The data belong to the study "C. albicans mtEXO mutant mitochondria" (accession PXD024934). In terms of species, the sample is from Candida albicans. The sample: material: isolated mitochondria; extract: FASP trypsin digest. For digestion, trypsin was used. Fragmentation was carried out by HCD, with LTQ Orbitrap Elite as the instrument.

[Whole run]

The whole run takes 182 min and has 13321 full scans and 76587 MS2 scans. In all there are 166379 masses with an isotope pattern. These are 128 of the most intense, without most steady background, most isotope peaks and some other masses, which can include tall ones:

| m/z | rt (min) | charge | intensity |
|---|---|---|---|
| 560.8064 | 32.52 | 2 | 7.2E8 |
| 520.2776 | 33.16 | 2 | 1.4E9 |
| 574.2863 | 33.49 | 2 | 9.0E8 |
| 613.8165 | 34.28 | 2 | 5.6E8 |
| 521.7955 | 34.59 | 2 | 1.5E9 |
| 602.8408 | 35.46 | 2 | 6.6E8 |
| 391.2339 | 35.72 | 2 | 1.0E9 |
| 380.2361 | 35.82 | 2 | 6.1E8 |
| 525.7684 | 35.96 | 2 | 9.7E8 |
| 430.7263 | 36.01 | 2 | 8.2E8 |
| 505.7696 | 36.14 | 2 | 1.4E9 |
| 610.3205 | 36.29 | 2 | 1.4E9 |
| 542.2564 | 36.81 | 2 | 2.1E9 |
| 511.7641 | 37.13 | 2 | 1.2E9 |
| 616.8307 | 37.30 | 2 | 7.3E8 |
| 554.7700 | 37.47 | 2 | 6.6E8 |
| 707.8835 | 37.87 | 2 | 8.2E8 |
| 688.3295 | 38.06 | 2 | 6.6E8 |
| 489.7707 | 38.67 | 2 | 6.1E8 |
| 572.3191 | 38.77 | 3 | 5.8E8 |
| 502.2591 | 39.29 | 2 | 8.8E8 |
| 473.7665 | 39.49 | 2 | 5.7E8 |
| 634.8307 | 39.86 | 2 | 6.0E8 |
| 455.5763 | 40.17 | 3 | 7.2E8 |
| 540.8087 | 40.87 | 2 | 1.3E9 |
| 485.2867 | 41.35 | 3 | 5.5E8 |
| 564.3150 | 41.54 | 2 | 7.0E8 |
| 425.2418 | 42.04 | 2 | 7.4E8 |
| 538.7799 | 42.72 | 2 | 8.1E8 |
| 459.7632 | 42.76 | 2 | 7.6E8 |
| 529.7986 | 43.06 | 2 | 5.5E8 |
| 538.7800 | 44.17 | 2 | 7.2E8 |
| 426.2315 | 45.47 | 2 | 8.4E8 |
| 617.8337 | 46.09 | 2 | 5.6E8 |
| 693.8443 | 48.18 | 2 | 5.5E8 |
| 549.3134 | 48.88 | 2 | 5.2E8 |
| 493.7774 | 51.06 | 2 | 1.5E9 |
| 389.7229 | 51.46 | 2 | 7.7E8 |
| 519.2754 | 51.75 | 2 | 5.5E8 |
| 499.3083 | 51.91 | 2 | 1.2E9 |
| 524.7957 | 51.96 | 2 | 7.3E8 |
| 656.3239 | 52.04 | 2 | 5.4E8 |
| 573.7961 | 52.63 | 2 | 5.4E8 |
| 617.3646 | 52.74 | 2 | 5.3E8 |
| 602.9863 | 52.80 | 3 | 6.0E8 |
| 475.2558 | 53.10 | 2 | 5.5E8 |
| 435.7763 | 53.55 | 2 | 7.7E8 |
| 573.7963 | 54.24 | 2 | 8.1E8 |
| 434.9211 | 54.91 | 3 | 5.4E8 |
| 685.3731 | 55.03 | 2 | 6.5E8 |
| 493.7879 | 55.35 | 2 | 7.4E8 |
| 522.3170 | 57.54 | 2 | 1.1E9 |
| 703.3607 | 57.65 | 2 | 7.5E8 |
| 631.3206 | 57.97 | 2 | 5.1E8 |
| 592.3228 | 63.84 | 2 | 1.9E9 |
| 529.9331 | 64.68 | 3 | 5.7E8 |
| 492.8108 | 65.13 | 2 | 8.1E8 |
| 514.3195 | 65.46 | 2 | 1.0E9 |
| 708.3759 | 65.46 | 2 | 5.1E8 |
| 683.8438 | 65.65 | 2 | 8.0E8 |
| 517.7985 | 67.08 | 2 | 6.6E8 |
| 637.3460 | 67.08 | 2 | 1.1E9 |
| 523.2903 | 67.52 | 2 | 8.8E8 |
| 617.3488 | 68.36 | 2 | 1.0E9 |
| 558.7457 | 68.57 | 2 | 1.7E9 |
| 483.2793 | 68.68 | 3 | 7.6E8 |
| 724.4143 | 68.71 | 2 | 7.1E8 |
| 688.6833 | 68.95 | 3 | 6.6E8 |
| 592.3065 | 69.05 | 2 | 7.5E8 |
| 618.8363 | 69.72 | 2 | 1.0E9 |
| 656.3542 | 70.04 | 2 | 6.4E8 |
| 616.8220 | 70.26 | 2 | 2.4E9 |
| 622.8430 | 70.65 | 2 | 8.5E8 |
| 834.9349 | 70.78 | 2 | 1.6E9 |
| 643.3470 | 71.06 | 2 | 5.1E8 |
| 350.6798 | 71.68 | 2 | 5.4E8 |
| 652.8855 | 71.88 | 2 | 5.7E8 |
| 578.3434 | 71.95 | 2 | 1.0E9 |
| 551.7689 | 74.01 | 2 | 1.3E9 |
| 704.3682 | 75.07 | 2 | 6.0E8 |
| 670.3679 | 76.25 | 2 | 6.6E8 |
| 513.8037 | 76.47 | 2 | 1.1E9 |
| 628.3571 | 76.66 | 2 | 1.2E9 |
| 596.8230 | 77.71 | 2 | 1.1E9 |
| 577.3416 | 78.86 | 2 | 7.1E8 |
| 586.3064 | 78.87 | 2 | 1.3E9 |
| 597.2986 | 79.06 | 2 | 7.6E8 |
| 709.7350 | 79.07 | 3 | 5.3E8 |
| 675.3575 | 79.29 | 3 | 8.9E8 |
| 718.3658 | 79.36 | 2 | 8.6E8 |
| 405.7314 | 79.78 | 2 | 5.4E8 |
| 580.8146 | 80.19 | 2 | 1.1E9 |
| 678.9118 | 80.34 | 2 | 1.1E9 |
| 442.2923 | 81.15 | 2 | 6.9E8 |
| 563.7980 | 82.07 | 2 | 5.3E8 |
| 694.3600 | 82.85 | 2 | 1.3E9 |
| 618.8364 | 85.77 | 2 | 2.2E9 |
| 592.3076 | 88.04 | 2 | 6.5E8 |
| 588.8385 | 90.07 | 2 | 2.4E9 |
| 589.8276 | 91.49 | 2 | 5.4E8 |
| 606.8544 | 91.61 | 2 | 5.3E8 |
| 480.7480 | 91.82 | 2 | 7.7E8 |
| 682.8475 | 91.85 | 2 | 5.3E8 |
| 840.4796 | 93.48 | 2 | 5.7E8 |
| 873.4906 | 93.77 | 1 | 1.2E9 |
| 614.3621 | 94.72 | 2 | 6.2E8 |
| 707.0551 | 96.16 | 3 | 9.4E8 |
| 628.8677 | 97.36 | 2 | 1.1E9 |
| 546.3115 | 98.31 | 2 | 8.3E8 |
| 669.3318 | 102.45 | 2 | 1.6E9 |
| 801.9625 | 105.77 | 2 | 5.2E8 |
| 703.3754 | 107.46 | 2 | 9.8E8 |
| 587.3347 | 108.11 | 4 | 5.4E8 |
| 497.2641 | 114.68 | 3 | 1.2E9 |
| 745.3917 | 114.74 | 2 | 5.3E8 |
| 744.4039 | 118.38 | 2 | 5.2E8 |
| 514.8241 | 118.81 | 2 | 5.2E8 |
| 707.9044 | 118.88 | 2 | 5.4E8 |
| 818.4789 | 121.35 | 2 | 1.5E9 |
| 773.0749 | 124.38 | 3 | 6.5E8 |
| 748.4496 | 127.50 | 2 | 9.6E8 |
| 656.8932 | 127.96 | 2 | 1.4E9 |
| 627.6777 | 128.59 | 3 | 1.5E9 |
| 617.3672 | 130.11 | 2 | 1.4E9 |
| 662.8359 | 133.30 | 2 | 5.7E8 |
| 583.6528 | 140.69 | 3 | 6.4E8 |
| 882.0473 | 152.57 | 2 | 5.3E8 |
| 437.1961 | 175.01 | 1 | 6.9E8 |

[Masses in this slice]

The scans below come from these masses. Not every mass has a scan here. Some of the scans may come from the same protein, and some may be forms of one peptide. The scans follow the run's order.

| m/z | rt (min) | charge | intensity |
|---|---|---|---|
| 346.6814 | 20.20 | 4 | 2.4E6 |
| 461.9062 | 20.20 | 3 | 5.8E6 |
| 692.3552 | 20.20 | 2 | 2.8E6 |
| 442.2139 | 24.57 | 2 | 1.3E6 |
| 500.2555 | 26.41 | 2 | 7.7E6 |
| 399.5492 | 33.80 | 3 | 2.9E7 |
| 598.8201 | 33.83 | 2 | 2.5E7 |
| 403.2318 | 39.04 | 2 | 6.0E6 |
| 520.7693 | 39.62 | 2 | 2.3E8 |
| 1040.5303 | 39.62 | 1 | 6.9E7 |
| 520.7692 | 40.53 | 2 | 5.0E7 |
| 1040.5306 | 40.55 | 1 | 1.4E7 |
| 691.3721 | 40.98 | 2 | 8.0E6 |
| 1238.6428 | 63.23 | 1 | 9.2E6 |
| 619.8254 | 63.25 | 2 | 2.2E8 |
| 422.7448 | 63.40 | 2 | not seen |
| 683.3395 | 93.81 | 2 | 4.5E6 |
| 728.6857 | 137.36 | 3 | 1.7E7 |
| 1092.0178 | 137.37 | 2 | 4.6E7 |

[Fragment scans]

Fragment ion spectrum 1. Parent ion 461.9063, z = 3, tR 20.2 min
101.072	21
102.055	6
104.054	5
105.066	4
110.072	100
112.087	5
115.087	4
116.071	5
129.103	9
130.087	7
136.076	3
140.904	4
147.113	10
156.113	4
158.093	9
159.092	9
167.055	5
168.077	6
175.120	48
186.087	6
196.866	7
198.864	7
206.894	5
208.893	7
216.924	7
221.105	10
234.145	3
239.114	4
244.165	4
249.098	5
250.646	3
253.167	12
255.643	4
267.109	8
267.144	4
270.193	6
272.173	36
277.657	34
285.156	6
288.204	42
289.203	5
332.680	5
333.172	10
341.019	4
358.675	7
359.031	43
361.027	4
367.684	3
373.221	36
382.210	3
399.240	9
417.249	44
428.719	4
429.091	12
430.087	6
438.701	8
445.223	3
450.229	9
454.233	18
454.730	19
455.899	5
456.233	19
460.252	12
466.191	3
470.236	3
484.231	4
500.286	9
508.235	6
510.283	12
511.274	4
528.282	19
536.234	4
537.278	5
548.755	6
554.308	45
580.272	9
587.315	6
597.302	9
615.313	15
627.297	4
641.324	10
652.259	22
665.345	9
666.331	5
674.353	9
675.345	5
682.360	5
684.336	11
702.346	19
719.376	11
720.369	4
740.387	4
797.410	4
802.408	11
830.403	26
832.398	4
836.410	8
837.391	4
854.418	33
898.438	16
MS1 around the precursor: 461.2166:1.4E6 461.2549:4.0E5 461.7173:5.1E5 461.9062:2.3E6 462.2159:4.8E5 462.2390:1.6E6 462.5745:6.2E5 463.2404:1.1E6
Suggested sequence: IREESSQHELR
Probability correct: 0.99
Peak annotations: 101.072 (imm(Q)), 102.055 (imm(E)), 110.072 (imm(H)), 112.087 (imm(R-NH3)), 158.093 (y1-NH3), 175.120 (y1), 239.114 (int(HE-CO)), 249.098 (int(HE-H2O)), 253.167 (b2-NH3), 255.643 (b4-H2O++), 267.109 (int(HE)), 270.193 (b2), 277.657 (y4++), 288.204 (y2), 332.680 (y5-H2O++), 333.172 (y5-NH3++), 382.210 (b3-NH3), 399.240 (b3), 417.249 (y3), 428.719 (y7++), 455.899 (parent-H2O+++), 456.233 (parent-NH3+++), 484.231 (b8++), 500.286 (a4), 528.282 (b4), 537.278 (y4-NH3), 548.755 (b9++), 554.308 (y4), 587.315 (a5), 597.302 (b5-H2O), 615.313 (b5), 627.297 (y10-NH3++), 665.345 (y5-NH3), 674.353 (a6), 682.360 (y5), 684.336 (b6-H2O), 702.346 (b6), 802.408 (a7), 830.403 (b7)

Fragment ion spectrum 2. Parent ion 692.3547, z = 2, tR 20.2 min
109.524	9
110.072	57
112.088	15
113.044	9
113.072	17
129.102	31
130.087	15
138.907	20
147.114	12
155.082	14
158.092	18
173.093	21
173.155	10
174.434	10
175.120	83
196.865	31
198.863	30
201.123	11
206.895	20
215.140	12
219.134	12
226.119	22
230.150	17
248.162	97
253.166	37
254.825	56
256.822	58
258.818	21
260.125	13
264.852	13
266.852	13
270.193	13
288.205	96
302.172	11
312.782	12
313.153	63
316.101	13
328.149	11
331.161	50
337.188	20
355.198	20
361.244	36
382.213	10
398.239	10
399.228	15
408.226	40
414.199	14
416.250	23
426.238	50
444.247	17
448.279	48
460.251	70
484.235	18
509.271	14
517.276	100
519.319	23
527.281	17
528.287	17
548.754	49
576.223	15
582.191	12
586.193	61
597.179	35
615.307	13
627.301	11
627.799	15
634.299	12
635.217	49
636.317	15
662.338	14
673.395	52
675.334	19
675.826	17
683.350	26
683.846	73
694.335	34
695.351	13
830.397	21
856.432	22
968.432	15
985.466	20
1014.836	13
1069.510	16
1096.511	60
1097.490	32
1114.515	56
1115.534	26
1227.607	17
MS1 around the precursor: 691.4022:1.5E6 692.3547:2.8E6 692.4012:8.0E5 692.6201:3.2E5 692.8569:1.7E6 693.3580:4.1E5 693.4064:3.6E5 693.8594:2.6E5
The same neutral mass as scan 1, in a different charge state and at about the same time. Recurring here: that scan's b2, b4, b5, b7, b8++, b9++, y1 and y2.
Suggested sequence: IREESSQHELR
Probability correct: 0.99
Peak annotations: 110.072 (imm(H)), 112.088 (imm(R-NH3)), 158.092 (y1-NH3), 175.120 (y1), 253.166 (b2-NH3), 270.193 (b2), 288.205 (y2), 382.213 (b3-NH3), 399.228 (b3), 484.235 (b8++), 528.287 (b4), 548.754 (b9++), 615.307 (b5), 627.301 (y10-NH3++), 627.799 (y10-NH3++ isotope), 683.350 (parent-H2O++), 683.846 (parent-NH3++), 830.397 (b7), 856.432 (y7), 968.432 (y8-NH3), 985.466 (y8), 1096.511 (b9), 1097.490 (y9-NH3), 1114.515 (y9)

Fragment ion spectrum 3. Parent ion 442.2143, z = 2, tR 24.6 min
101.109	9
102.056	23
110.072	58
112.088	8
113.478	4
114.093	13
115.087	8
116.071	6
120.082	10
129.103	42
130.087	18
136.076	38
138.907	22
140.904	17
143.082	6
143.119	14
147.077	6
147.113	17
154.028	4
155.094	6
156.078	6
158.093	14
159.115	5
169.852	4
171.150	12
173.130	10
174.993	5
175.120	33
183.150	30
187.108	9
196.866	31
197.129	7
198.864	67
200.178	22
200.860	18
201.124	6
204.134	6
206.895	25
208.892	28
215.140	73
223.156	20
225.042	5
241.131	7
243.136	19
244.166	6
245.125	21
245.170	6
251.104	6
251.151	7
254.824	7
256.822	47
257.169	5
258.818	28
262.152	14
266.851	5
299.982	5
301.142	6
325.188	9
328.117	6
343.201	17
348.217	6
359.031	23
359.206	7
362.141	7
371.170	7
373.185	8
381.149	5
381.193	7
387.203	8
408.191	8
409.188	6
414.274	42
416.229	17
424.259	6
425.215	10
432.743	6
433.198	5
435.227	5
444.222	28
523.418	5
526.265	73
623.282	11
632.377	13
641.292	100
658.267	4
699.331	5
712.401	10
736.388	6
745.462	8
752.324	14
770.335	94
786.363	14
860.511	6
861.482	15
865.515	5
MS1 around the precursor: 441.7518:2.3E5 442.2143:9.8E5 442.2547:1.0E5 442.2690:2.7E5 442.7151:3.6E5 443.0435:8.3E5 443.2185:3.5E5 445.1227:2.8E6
Suggested sequence: IEDTYSR
Probability correct: 0.99
Peak annotations: 102.056 (imm(E)), 112.088 (imm(R-NH3)), 136.076 (imm(Y)), 158.093 (y1-NH3), 175.120 (y1), 215.140 (a2), 243.136 (b2), 245.125 (y2-NH3), 262.152 (y2), 408.191 (y3-NH3), 425.215 (y3), 526.265 (y4), 623.282 (y5-H2O), 641.292 (y5), 752.324 (y6-H2O), 770.335 (y6)

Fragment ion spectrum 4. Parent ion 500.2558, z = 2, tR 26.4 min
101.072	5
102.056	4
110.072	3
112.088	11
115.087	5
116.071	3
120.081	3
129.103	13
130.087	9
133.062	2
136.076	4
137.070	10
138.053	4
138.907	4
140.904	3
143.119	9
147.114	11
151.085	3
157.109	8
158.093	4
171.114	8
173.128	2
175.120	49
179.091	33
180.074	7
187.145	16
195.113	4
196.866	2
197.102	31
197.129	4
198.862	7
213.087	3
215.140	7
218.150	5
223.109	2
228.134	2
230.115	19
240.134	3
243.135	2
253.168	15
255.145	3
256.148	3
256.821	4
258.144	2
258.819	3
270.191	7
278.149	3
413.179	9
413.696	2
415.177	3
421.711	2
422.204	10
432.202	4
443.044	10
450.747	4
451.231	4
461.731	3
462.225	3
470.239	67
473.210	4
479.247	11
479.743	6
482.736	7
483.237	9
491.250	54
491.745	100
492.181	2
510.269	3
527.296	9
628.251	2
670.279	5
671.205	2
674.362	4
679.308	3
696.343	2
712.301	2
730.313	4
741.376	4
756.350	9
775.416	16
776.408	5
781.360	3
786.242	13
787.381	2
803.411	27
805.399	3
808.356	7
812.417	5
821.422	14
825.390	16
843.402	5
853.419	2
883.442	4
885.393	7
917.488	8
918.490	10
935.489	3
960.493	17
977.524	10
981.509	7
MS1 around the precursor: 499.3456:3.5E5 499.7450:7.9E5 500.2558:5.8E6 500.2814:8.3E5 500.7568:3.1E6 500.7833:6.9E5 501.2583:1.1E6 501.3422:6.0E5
Suggested sequence: IRQEFER and a sodium ion in place of a proton (+21.982 Da), position not fixed by the fragments
Probability correct: 0.90
Peak annotations: 101.072 (imm(Q)), 102.056 (imm(E)), 112.088 (imm(R-NH3)), 120.081 (imm(F)), 157.109 (y1-H2O), 158.093 (y1-NH3), 175.120 (y1), 253.168 (b2-NH3), 255.145 (b4-H2O++), 270.191 (b2), 473.210 (y3), 491.250 (parent-H2O++), 491.745 (parent-NH3++), 510.269 (b4-NH3), 527.296 (b4), 674.362 (b5), 712.301 (y5-H2O), 730.313 (y5), 808.356 (b6-NH3), 825.390 (b6)

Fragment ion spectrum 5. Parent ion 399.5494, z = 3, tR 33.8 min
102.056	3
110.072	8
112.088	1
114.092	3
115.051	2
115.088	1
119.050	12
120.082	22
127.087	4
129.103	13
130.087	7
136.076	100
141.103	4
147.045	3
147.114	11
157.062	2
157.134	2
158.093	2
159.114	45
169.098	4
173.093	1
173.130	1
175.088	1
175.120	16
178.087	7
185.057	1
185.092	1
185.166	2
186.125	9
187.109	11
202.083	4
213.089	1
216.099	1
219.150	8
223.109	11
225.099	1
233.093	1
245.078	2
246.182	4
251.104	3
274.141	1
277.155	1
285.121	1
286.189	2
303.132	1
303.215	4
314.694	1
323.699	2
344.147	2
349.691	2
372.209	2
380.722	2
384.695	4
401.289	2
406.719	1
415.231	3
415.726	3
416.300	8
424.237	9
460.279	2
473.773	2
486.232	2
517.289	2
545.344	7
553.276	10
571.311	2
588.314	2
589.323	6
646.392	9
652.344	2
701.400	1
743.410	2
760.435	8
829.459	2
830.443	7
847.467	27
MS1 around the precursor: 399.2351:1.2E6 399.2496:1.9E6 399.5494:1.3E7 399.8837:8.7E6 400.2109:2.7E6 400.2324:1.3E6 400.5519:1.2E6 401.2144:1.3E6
Suggested sequence: YSVSNTELKR
Probability correct: 0.99
Peak annotations: 102.056 (imm(E)), 112.088 (imm(R-NH3)), 136.076 (imm(Y)), 158.093 (y1-NH3), 159.114 (int(SV-CO)), 169.098 (int(SV-H2O)), 175.120 (y1), 187.109 (int(SV)), 202.083 (int(SN)), 216.099 (int(NT)), 223.109 (a2), 233.093 (b2-H2O), 251.104 (b2), 274.141 (int(SVS)), 285.121 (int(SNT-H2O)), 286.189 (y2-NH3), 303.132 (int(SNT)), 303.215 (y2), 314.694 (y5-H2O++), 323.699 (y5++), 372.209 (y6-NH3++), 380.722 (y6++), 415.231 (y7-H2O++), 415.726 (y7-NH3++), 416.300 (y3), 424.237 (y7++), 473.773 (y8++), 517.289 (y9++), 545.344 (y4), 646.392 (y5), 743.410 (y6-NH3), 760.435 (y6), 829.459 (y7-H2O), 830.443 (y7-NH3), 847.467 (y7)

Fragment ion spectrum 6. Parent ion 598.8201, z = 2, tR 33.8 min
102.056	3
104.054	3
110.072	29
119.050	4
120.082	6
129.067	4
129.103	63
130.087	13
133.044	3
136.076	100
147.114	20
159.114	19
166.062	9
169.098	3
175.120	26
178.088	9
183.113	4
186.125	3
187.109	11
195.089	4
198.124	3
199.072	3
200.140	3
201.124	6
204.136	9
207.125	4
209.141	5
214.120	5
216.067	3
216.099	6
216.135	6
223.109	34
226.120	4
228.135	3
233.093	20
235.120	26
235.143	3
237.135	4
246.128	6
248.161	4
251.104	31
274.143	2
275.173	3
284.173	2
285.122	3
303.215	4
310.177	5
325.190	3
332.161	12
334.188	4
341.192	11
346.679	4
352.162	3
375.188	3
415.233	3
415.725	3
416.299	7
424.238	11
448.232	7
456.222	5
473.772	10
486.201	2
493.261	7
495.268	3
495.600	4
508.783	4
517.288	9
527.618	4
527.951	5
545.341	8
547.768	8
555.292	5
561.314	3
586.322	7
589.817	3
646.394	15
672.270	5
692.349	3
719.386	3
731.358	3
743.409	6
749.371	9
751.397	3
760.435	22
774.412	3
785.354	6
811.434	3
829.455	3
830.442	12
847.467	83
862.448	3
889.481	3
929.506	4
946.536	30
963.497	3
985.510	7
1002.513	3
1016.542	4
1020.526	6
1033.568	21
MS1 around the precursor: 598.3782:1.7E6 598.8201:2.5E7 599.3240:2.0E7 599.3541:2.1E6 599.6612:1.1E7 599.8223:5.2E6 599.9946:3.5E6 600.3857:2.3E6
Same neutral mass as scan 5, at another charge and at about the same time. Shared peaks include that scan's y3, y4, y5, y6, y7, y7++, y8++ and y9++.
Suggested sequence: YSVSNTELKR
Probability correct: 0.99
Peak annotations: 102.056 (imm(E)), 136.076 (imm(Y)), 159.114 (int(SV-CO)), 169.098 (int(SV-H2O)), 175.120 (y1), 187.109 (int(SV)), 216.099 (int(NT)), 223.109 (a2), 233.093 (b2-H2O), 251.104 (b2), 274.143 (int(SVS)), 303.215 (y2), 332.161 (b3-H2O), 415.233 (y7-H2O++), 415.725 (y7-NH3++), 416.299 (y3), 424.238 (y7++), 473.772 (y8++), 517.288 (y9++), 545.341 (y4), 589.817 (parent-H2O++), 646.394 (y5), 743.409 (y6-NH3), 760.435 (y6), 829.455 (y7-H2O), 830.442 (y7-NH3), 847.467 (y7), 929.506 (y8-NH3), 946.536 (y8), 1016.542 (y9-NH3), 1033.568 (y9)
Probable second peptide in the scan: SKPHVNIGTIGHVDHGK (3+), giving 147.114 (y1), 204.136 (y2), 216.135 (b2), 341.192 (y3), 456.222 (y4), 555.292 (y5), 692.349 (y6), 749.371 (y7), 1020.526 (y10)

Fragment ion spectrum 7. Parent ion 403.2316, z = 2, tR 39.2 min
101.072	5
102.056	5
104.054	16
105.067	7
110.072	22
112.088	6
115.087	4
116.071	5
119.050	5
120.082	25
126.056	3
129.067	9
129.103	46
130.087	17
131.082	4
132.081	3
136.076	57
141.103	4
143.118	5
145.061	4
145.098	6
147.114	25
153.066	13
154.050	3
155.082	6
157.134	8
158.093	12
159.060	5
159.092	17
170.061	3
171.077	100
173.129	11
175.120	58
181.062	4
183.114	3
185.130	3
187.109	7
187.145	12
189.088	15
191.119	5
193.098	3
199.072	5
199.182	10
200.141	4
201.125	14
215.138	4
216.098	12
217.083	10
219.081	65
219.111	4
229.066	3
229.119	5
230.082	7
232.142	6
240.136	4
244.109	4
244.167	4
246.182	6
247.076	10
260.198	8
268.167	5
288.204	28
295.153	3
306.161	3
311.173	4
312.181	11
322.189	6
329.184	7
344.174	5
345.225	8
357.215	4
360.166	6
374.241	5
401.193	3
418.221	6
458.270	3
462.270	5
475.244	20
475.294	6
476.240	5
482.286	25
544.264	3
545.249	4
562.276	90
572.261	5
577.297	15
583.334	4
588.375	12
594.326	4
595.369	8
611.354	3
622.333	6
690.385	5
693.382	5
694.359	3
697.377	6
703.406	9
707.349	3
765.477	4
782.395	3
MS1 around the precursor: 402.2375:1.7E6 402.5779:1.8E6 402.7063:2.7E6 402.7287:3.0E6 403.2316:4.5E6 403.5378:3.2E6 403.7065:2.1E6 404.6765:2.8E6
Suggested sequence: TDLTNLK at M+1
Probability correct: 0.90
Peak annotations: 129.103 (y1-H2O), 130.087 (y1-NH3), 147.114 (y1), 189.088 (a2), 199.072 (b2-H2O), 217.083 (b2), 260.198 (y2), 357.215 (y3-NH3), 374.241 (y3), 475.294 (y4), 588.375 (y5), 703.406 (y6)

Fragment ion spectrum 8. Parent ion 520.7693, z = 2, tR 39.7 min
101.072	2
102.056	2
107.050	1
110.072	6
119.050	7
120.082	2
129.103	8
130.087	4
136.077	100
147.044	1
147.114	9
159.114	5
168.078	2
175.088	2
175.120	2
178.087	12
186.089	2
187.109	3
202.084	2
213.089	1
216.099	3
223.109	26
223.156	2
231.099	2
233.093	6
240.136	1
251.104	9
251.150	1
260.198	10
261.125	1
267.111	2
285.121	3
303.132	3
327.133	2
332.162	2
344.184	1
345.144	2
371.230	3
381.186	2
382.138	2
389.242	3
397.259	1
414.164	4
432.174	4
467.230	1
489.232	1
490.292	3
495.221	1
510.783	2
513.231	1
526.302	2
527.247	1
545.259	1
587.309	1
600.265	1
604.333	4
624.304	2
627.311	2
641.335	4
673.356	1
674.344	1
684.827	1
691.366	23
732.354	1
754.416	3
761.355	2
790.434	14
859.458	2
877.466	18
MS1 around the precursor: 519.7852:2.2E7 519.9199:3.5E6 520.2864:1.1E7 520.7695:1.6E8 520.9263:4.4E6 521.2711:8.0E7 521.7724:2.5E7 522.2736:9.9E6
Relative to scan 6, this peptide measures about 156.10 Da lighter. Recurring here: scan 6's b2. Shifted by that mass: that scan's y2 to 147.114 (y1 here), y3 to 260.198 (y2 here), y4 to 389.242 (y3 here), y5 to 490.292 (y4 here), y6 to 604.333 (y5 here).
Suggested sequence: YSVSNTELK
Probability correct: 0.99
Peak annotations: 102.056 (imm(E)), 129.103 (y1-H2O), 130.087 (y1-NH3), 136.077 (imm(Y)), 147.114 (y1), 159.114 (int(SV-CO)), 187.109 (int(SV)), 202.084 (int(SN)), 213.089 (int(TE-H2O)), 216.099 (int(NT)), 223.109 (a2), 231.099 (int(TE)), 233.093 (b2-H2O), 251.104 (b2), 260.198 (y2), 285.121 (int(SNT-H2O)), 303.132 (int(SNT)), 327.133 (int(NTE-H2O)), 332.162 (b3-H2O), 344.184 (int(TEL)), 345.144 (int(NTE)), 371.230 (y3-H2O), 389.242 (y3), 432.174 (int(SNTE)), 490.292 (y4), 587.309 (y5-NH3), 604.333 (y5), 673.356 (y6-H2O), 674.344 (y6-NH3), 691.366 (y6), 790.434 (y7), 859.458 (y8-H2O), 877.466 (y8)

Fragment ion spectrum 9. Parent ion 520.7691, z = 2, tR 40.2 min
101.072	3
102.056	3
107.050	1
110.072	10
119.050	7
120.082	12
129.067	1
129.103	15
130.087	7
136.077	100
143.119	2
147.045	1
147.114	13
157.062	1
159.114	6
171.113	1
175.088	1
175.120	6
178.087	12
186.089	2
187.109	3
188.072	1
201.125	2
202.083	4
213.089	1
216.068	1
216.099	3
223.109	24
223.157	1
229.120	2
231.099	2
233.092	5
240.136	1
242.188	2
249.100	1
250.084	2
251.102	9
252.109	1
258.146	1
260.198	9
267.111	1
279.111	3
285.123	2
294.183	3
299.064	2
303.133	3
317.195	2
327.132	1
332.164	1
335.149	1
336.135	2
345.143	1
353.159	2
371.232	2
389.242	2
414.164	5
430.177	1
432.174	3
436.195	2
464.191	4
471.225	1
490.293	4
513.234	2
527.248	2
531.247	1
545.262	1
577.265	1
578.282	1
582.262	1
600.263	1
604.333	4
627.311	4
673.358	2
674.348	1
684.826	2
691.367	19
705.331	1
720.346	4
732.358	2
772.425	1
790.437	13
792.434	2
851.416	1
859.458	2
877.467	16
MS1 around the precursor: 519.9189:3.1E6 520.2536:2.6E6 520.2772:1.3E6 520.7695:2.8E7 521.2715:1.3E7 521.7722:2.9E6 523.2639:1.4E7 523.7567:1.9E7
The same precursor as scan 8. The peaks in common include scan 8's y1, y2, y3, y4, y5, y6, y7 and y8.
Suggested sequence: YSVSNTELK
Probability correct: 0.99
Peak annotations: 102.056 (imm(E)), 129.103 (y1-H2O), 130.087 (y1-NH3), 136.077 (imm(Y)), 147.114 (y1), 159.114 (int(SV-CO)), 187.109 (int(SV)), 202.083 (int(SN)), 213.089 (int(TE-H2O)), 216.099 (int(NT)), 223.109 (a2), 231.099 (int(TE)), 233.092 (b2-H2O), 242.188 (y2-H2O), 251.102 (b2), 260.198 (y2), 285.123 (int(SNT-H2O)), 303.133 (int(SNT)), 327.132 (int(NTE-H2O)), 332.164 (b3-H2O), 345.143 (int(NTE)), 371.232 (y3-H2O), 389.242 (y3), 432.174 (int(SNTE)), 490.293 (y4), 604.333 (y5), 673.358 (y6-H2O), 691.367 (y6), 772.425 (y7-H2O), 790.437 (y7), 859.458 (y8-H2O), 877.467 (y8)

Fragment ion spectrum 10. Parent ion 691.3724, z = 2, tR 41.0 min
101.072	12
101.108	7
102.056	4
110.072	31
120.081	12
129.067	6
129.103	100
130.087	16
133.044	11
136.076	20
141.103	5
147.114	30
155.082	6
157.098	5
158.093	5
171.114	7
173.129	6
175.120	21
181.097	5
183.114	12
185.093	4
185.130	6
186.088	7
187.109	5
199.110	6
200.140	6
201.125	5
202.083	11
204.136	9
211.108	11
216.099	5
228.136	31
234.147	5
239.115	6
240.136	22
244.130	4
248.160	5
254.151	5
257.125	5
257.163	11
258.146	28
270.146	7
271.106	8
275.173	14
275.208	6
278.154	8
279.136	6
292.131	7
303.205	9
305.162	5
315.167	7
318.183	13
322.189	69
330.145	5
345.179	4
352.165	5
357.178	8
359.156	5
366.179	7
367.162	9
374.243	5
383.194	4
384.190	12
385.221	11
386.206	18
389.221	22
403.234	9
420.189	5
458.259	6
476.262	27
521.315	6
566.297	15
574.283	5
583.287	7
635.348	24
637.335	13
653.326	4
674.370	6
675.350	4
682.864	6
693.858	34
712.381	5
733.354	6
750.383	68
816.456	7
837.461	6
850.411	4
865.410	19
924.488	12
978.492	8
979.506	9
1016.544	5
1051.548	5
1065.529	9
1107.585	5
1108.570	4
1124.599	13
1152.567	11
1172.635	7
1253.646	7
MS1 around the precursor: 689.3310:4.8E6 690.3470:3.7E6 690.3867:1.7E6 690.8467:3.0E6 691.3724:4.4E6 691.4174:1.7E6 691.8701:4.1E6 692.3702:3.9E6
Suggested sequence: KESLSSIAYQQK
Probability correct: 0.99
Peak annotations: 101.072 (imm(Q)), 101.108 (a1), 102.056 (imm(E)), 129.103 (y1-H2O), 130.087 (y1-NH3), 136.076 (imm(Y)), 147.114 (y1), 240.136 (b2-H2O), 257.163 (y2-H2O), 258.146 (b2), 275.173 (y2), 345.179 (b3), 385.221 (y3-H2O), 386.206 (y3-NH3), 403.234 (y3), 420.189 (int(YQQ)), 458.259 (b4), 566.297 (y4), 637.335 (y5), 682.864 (parent-NH3++), 816.456 (b8), 837.461 (y7), 924.488 (y8), 979.506 (b9), 1107.585 (b10), 1124.599 (y10), 1253.646 (y11)

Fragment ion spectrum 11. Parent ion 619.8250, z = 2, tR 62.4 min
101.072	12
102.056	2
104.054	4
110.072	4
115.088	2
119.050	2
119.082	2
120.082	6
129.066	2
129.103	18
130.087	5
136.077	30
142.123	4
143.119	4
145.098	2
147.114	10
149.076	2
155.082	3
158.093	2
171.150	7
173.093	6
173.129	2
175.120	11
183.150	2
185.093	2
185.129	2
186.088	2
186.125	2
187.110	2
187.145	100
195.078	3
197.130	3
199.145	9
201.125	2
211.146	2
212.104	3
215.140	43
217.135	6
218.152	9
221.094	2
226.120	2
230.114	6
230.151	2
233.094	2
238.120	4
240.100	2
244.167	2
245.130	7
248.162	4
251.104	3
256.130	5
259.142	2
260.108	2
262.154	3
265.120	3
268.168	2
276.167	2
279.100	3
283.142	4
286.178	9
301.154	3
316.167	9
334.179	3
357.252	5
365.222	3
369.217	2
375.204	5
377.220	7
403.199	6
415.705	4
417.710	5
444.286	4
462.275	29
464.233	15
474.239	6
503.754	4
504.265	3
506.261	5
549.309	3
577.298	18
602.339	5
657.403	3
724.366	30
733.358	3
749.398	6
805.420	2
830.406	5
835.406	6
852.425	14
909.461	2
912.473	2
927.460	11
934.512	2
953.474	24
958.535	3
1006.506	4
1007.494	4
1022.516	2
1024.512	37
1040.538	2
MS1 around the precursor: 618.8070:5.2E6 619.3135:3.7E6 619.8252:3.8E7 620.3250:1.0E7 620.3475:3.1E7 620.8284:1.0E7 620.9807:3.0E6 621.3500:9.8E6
Suggested sequence: TLATQFAETTR
Probability correct: 0.99
Peak annotations: 101.072 (imm(Q)), 102.056 (imm(E)), 120.082 (imm(F)), 145.098 (int(AT-CO)), 155.082 (int(AT-H2O)), 158.093 (y1-NH3), 173.093 (int(AT)), 175.120 (y1), 185.129 (int(LA)), 187.145 (a2), 197.130 (b2-H2O), 212.104 (int(TQ-H2O)), 215.140 (b2), 230.114 (int(TQ)), 259.142 (y2-NH3), 268.168 (b3-H2O), 276.167 (y2), 283.142 (int(ATQ-H2O)), 286.178 (b3), 301.154 (int(ATQ)), 369.217 (b4-H2O), 377.220 (y3), 417.710 (y7-H2O++), 503.754 (y9-H2O++), 506.261 (y4), 577.298 (y5), 724.366 (y6), 835.406 (y7-NH3), 852.425 (y7), 953.474 (y8), 1006.506 (y9-H2O), 1007.494 (y9-NH3), 1024.512 (y9)

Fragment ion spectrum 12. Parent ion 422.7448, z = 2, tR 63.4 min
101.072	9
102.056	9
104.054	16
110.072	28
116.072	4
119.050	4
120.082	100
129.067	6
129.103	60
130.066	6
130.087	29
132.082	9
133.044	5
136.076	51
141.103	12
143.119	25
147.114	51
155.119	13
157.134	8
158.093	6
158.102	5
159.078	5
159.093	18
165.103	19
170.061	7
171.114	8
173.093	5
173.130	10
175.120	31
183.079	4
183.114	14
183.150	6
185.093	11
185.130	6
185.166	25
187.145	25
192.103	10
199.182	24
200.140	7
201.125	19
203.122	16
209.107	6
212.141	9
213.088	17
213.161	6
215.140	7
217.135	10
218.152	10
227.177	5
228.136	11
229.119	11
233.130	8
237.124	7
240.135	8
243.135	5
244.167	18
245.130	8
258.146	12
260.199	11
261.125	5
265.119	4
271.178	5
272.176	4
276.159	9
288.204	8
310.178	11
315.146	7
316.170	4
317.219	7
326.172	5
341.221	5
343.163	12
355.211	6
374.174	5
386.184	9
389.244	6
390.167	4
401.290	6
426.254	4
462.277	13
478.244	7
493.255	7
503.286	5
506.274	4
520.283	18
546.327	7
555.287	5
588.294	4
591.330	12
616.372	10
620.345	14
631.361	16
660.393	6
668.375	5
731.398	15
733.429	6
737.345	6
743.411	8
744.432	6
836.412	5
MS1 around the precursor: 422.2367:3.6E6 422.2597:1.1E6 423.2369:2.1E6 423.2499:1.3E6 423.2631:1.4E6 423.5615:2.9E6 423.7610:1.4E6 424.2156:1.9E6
Suggested sequence: LDLNLEK
Probability correct: 0.90
Peak annotations: 102.056 (imm(E)), 129.103 (y1-H2O), 130.087 (y1-NH3), 147.114 (y1), 201.125 (a2), 229.119 (b2), 258.146 (y2-H2O), 276.159 (y2), 389.244 (y3), 503.286 (y4), 616.372 (y5), 731.398 (y6)

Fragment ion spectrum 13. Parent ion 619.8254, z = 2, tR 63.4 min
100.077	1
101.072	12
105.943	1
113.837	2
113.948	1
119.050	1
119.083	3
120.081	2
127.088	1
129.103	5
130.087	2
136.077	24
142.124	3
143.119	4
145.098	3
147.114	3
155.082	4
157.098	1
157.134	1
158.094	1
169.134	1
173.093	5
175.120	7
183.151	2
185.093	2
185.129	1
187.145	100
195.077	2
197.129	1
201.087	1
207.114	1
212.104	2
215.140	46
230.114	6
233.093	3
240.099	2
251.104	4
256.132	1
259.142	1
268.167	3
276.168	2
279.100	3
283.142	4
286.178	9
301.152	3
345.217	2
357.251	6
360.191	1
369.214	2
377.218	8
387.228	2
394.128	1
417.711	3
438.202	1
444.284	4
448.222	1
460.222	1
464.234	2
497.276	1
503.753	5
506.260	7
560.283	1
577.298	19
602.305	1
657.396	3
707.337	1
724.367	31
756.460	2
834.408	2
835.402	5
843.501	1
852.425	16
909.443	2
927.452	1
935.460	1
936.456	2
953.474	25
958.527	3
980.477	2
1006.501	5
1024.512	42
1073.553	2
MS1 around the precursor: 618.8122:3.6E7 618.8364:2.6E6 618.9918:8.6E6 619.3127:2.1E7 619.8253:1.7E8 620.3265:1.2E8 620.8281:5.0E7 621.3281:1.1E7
The same precursor as scan 11. The peaks in common include that scan's y2, y3, y4, y5, y6, y7, y8 and y9.
Suggested sequence: TLATQFAETTR
Probability correct: 0.99
Peak annotations: 101.072 (imm(Q)), 120.081 (imm(F)), 145.098 (int(AT-CO)), 155.082 (int(AT-H2O)), 157.134 (int(LA-CO)), 158.094 (y1-NH3), 173.093 (int(AT)), 175.120 (y1), 185.129 (int(LA)), 187.145 (a2), 197.129 (b2-H2O), 201.087 (int(AE)), 212.104 (int(TQ-H2O)), 215.140 (b2), 230.114 (int(TQ)), 259.142 (y2-NH3), 268.167 (b3-H2O), 276.168 (y2), 283.142 (int(ATQ-H2O)), 286.178 (b3), 301.152 (int(ATQ)), 360.191 (y3-NH3), 369.214 (b4-H2O), 377.218 (y3), 387.228 (b4), 417.711 (y7-H2O++), 448.222 (int(ATQF)), 497.276 (b5-H2O), 503.753 (y9-H2O++), 506.260 (y4), 577.298 (y5), 707.337 (y6-NH3), 724.367 (y6), 834.408 (y7-H2O), 835.402 (y7-NH3), 852.425 (y7), 935.460 (y8-H2O), 936.456 (y8-NH3), 953.474 (y8), 1006.501 (y9-H2O), 1024.512 (y9)
Probable second peptide in the scan: YDDSVNVSPLK (2+), giving 147.114 (y1), 279.100 (b2), 357.251 (y3), 394.128 (b3), 444.284 (y4), 657.396 (y6), 843.501 (y8), 958.527 (y9), 1073.553 (y10)

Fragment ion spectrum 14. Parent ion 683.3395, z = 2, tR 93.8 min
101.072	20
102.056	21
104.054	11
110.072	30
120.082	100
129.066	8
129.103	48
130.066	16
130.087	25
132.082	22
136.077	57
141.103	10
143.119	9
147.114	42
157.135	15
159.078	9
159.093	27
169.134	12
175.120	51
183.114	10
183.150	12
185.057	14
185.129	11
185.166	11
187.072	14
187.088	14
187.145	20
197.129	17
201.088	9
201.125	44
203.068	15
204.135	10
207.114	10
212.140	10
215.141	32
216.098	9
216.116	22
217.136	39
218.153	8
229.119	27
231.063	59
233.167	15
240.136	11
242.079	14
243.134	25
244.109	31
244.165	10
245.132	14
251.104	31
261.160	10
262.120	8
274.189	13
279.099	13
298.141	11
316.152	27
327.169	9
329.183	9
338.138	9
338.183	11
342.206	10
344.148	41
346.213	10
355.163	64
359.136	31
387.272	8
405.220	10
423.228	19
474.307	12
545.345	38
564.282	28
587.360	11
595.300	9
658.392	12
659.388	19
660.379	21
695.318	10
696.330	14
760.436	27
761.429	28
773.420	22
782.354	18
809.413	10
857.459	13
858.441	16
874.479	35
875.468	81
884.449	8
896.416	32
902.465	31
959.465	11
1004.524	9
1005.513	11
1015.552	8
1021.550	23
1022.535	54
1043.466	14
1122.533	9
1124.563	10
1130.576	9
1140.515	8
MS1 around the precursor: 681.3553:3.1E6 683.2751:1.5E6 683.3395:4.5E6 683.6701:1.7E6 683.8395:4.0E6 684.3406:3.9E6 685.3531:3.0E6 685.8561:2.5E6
Suggested sequence: unassigned

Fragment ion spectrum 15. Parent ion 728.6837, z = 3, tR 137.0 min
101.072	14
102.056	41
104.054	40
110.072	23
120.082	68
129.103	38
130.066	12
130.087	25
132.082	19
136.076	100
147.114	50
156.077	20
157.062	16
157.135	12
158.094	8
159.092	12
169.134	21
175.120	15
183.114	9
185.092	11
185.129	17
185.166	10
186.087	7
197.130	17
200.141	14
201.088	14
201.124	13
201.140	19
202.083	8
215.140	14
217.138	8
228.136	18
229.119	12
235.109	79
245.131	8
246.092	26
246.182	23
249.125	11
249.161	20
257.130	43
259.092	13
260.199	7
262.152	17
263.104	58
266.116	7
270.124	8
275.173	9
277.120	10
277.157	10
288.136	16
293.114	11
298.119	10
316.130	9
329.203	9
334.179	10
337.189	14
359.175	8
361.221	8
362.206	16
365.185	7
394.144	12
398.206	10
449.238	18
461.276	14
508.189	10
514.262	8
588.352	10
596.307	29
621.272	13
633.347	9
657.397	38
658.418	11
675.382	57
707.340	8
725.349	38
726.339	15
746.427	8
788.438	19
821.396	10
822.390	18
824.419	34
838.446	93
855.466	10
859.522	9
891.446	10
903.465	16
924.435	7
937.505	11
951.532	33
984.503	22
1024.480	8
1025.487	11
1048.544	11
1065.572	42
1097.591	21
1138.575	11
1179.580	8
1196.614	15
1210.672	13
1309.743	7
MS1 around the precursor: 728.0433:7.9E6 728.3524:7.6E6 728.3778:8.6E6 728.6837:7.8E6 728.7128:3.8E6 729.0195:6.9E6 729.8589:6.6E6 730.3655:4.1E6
Suggested sequence: NANEFADLYELDMPVSNIK at M+1
Probability correct: 0.45
Also possible: NAN[Deamidated]EFADLYELDMPVSNIK (0.30); N[Deamidated]ANEFADLYELDMPVSNIK (0.10)
Peak annotations (first sequence): 102.056 (imm(E)), 104.054 (imm(M)), 120.082 (imm(F)), 129.103 (y1-H2O), 130.087 (y1-NH3), 136.076 (imm(Y)), 147.114 (y1), 158.094 (a2), 186.087 (b2), 260.199 (y2), 329.203 (y6++), 398.206 (int(PVSN)), 461.276 (y4), 657.397 (y6), 788.438 (y7), 903.465 (y8)

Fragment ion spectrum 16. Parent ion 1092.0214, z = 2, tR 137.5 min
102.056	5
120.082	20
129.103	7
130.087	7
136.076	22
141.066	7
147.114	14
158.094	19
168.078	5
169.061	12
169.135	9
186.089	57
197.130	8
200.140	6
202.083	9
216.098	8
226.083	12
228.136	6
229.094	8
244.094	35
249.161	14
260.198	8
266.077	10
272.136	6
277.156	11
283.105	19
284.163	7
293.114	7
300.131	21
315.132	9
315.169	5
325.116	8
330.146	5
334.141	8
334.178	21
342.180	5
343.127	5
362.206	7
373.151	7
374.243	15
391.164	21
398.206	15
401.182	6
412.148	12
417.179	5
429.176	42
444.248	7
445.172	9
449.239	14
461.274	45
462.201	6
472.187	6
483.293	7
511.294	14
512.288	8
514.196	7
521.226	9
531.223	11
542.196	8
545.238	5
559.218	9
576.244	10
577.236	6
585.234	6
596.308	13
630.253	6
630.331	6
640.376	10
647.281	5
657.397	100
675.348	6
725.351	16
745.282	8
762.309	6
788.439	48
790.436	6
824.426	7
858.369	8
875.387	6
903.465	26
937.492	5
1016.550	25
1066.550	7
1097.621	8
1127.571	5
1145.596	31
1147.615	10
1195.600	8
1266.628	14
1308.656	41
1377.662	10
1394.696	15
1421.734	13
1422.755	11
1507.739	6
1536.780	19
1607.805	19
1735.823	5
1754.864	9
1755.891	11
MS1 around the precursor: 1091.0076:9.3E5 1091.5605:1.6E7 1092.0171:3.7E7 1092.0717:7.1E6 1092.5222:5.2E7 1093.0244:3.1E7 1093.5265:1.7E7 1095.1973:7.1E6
Suggested sequence: NANEFADLYELDMPVSNIK
Probability correct: 0.99
Peak annotations: 102.056 (imm(E)), 120.082 (imm(F)), 129.103 (y1-H2O), 130.087 (y1-NH3), 136.076 (imm(Y)), 147.114 (y1), 158.094 (a2), 168.078 (b2-H2O), 169.061 (b2-NH3), 169.135 (int(PV-CO)), 186.089 (b2), 197.130 (int(PV)), 200.140 (int(NI-CO)), 202.083 (int(SN)), 216.098 (int(NE-CO)), 226.083 (int(NE-H2O)), 228.136 (int(NI)), 244.094 (int(NE)), 260.198 (y2), 272.136 (a3), 283.105 (b3-NH3), 284.163 (int(PVS)), 293.114 (int(YE)), 300.131 (b3), 315.132 (int(ANE)), 315.169 (int(SNI)), 334.141 (int(FAD)), 373.151 (int(NEF-H2O)), 374.243 (y3), 391.164 (int(NEF)), 398.206 (int(PVSN)), 401.182 (a4), 412.148 (b4-NH3), 429.176 (b4), 444.248 (y4-NH3), 461.274 (y4), 462.201 (int(ANEF)), 511.294 (int(PVSNI)), 521.226 (int(DLYE)), 559.218 (b5-NH3), 576.244 (b5), 630.253 (b6-NH3), 640.376 (y6-NH3), 647.281 (b6), 657.397 (y6), 745.282 (b7-NH3), 762.309 (b7), 788.439 (y7), 858.369 (b8-NH3), 875.387 (b8), 903.465 (y8), 1016.550 (y9), 1127.571 (y10-H2O), 1145.596 (y10), 1308.656 (y11), 1421.734 (y12), 1536.780 (y13), 1607.805 (y14), 1754.864 (y15)
Probable second peptide in the scan: IYGLNNIQAEELVEFSSGAK (2+), giving 277.156 (b2), 334.178 (b3), 362.206 (y4), 449.239 (y5), 596.308 (y6), 675.348 (b6), 725.351 (y7), 1066.550 (y10), 1266.628 (y12), 1394.696 (y13)

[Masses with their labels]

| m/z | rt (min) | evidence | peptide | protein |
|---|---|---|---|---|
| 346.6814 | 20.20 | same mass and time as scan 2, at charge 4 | IREESSQHELR | Protein FMP32, mitochondrial (Q5AIB4) |
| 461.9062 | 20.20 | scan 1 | IREESSQHELR | Protein FMP32, mitochondrial (Q5AIB4) |
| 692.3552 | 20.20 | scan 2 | IREESSQHELR | Protein FMP32, mitochondrial (Q5AIB4) |
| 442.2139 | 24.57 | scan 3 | IEDTYSR | Protein FMP32, mitochondrial (Q5AIB4) |
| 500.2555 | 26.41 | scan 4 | IRQEFER and a sodium ion in place of a proton (+21.982 Da), position not fixed by the fragments | Complex 1 LYR protein domain-containing protein (Q5ABD5) |
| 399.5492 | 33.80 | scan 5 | YSVSNTELKR | Complex 1 LYR protein domain-containing protein (Q5ABD5) |
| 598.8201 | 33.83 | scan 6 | YSVSNTELKR | Complex 1 LYR protein domain-containing protein (Q5ABD5) |
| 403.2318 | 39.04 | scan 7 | TDLTNLK at M+1 | Protein FMP32, mitochondrial (Q5AIB4) |
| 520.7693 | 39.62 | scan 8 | YSVSNTELK | Complex 1 LYR protein domain-containing protein (Q5ABD5) |
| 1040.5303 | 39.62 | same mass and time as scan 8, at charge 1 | YSVSNTELK | Complex 1 LYR protein domain-containing protein (Q5ABD5) |
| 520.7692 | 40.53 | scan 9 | YSVSNTELK | Complex 1 LYR protein domain-containing protein (Q5ABD5) |
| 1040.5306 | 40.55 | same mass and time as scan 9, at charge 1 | YSVSNTELK | Complex 1 LYR protein domain-containing protein (Q5ABD5) |
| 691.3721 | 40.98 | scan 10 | KESLSSIAYQQK | Protein FMP32, mitochondrial (Q5AIB4) |
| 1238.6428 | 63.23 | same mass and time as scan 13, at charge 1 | TLATQFAETTR | Complex 1 LYR protein domain-containing protein (Q5ABD5) |
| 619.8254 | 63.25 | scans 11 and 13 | TLATQFAETTR | Complex 1 LYR protein domain-containing protein (Q5ABD5) |
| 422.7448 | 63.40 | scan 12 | LDLNLEK | Protein FMP32, mitochondrial (Q5AIB4) |
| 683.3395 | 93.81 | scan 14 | no label | - |
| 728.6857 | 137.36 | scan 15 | NANEFADLYELDMPVSNIK at M+1 (uncertain) | Complex 1 LYR protein domain-containing protein (Q5ABD5) |
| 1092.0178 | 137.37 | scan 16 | NANEFADLYELDMPVSNIK | Complex 1 LYR protein domain-containing protein (Q5ABD5) |

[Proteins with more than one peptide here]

- Scans 1, 2, 3, 7, 10 and 12: 5 peptides of Protein FMP32, mitochondrial (CAALFM_C102500WA, Q5AIB4). These scans cover residues 77-88, 118-124, 140-146 and 149-166 of its 208 residues.
- Scans 4, 5, 6, 8, 9, 11, 13, 15 and 16: 5 peptides of Complex 1 LYR protein domain-containing protein (CAALFM_C100700WA, Q5ABD5). These scans cover residues 2-22, 34-52 and 55-61 of its 121 residues.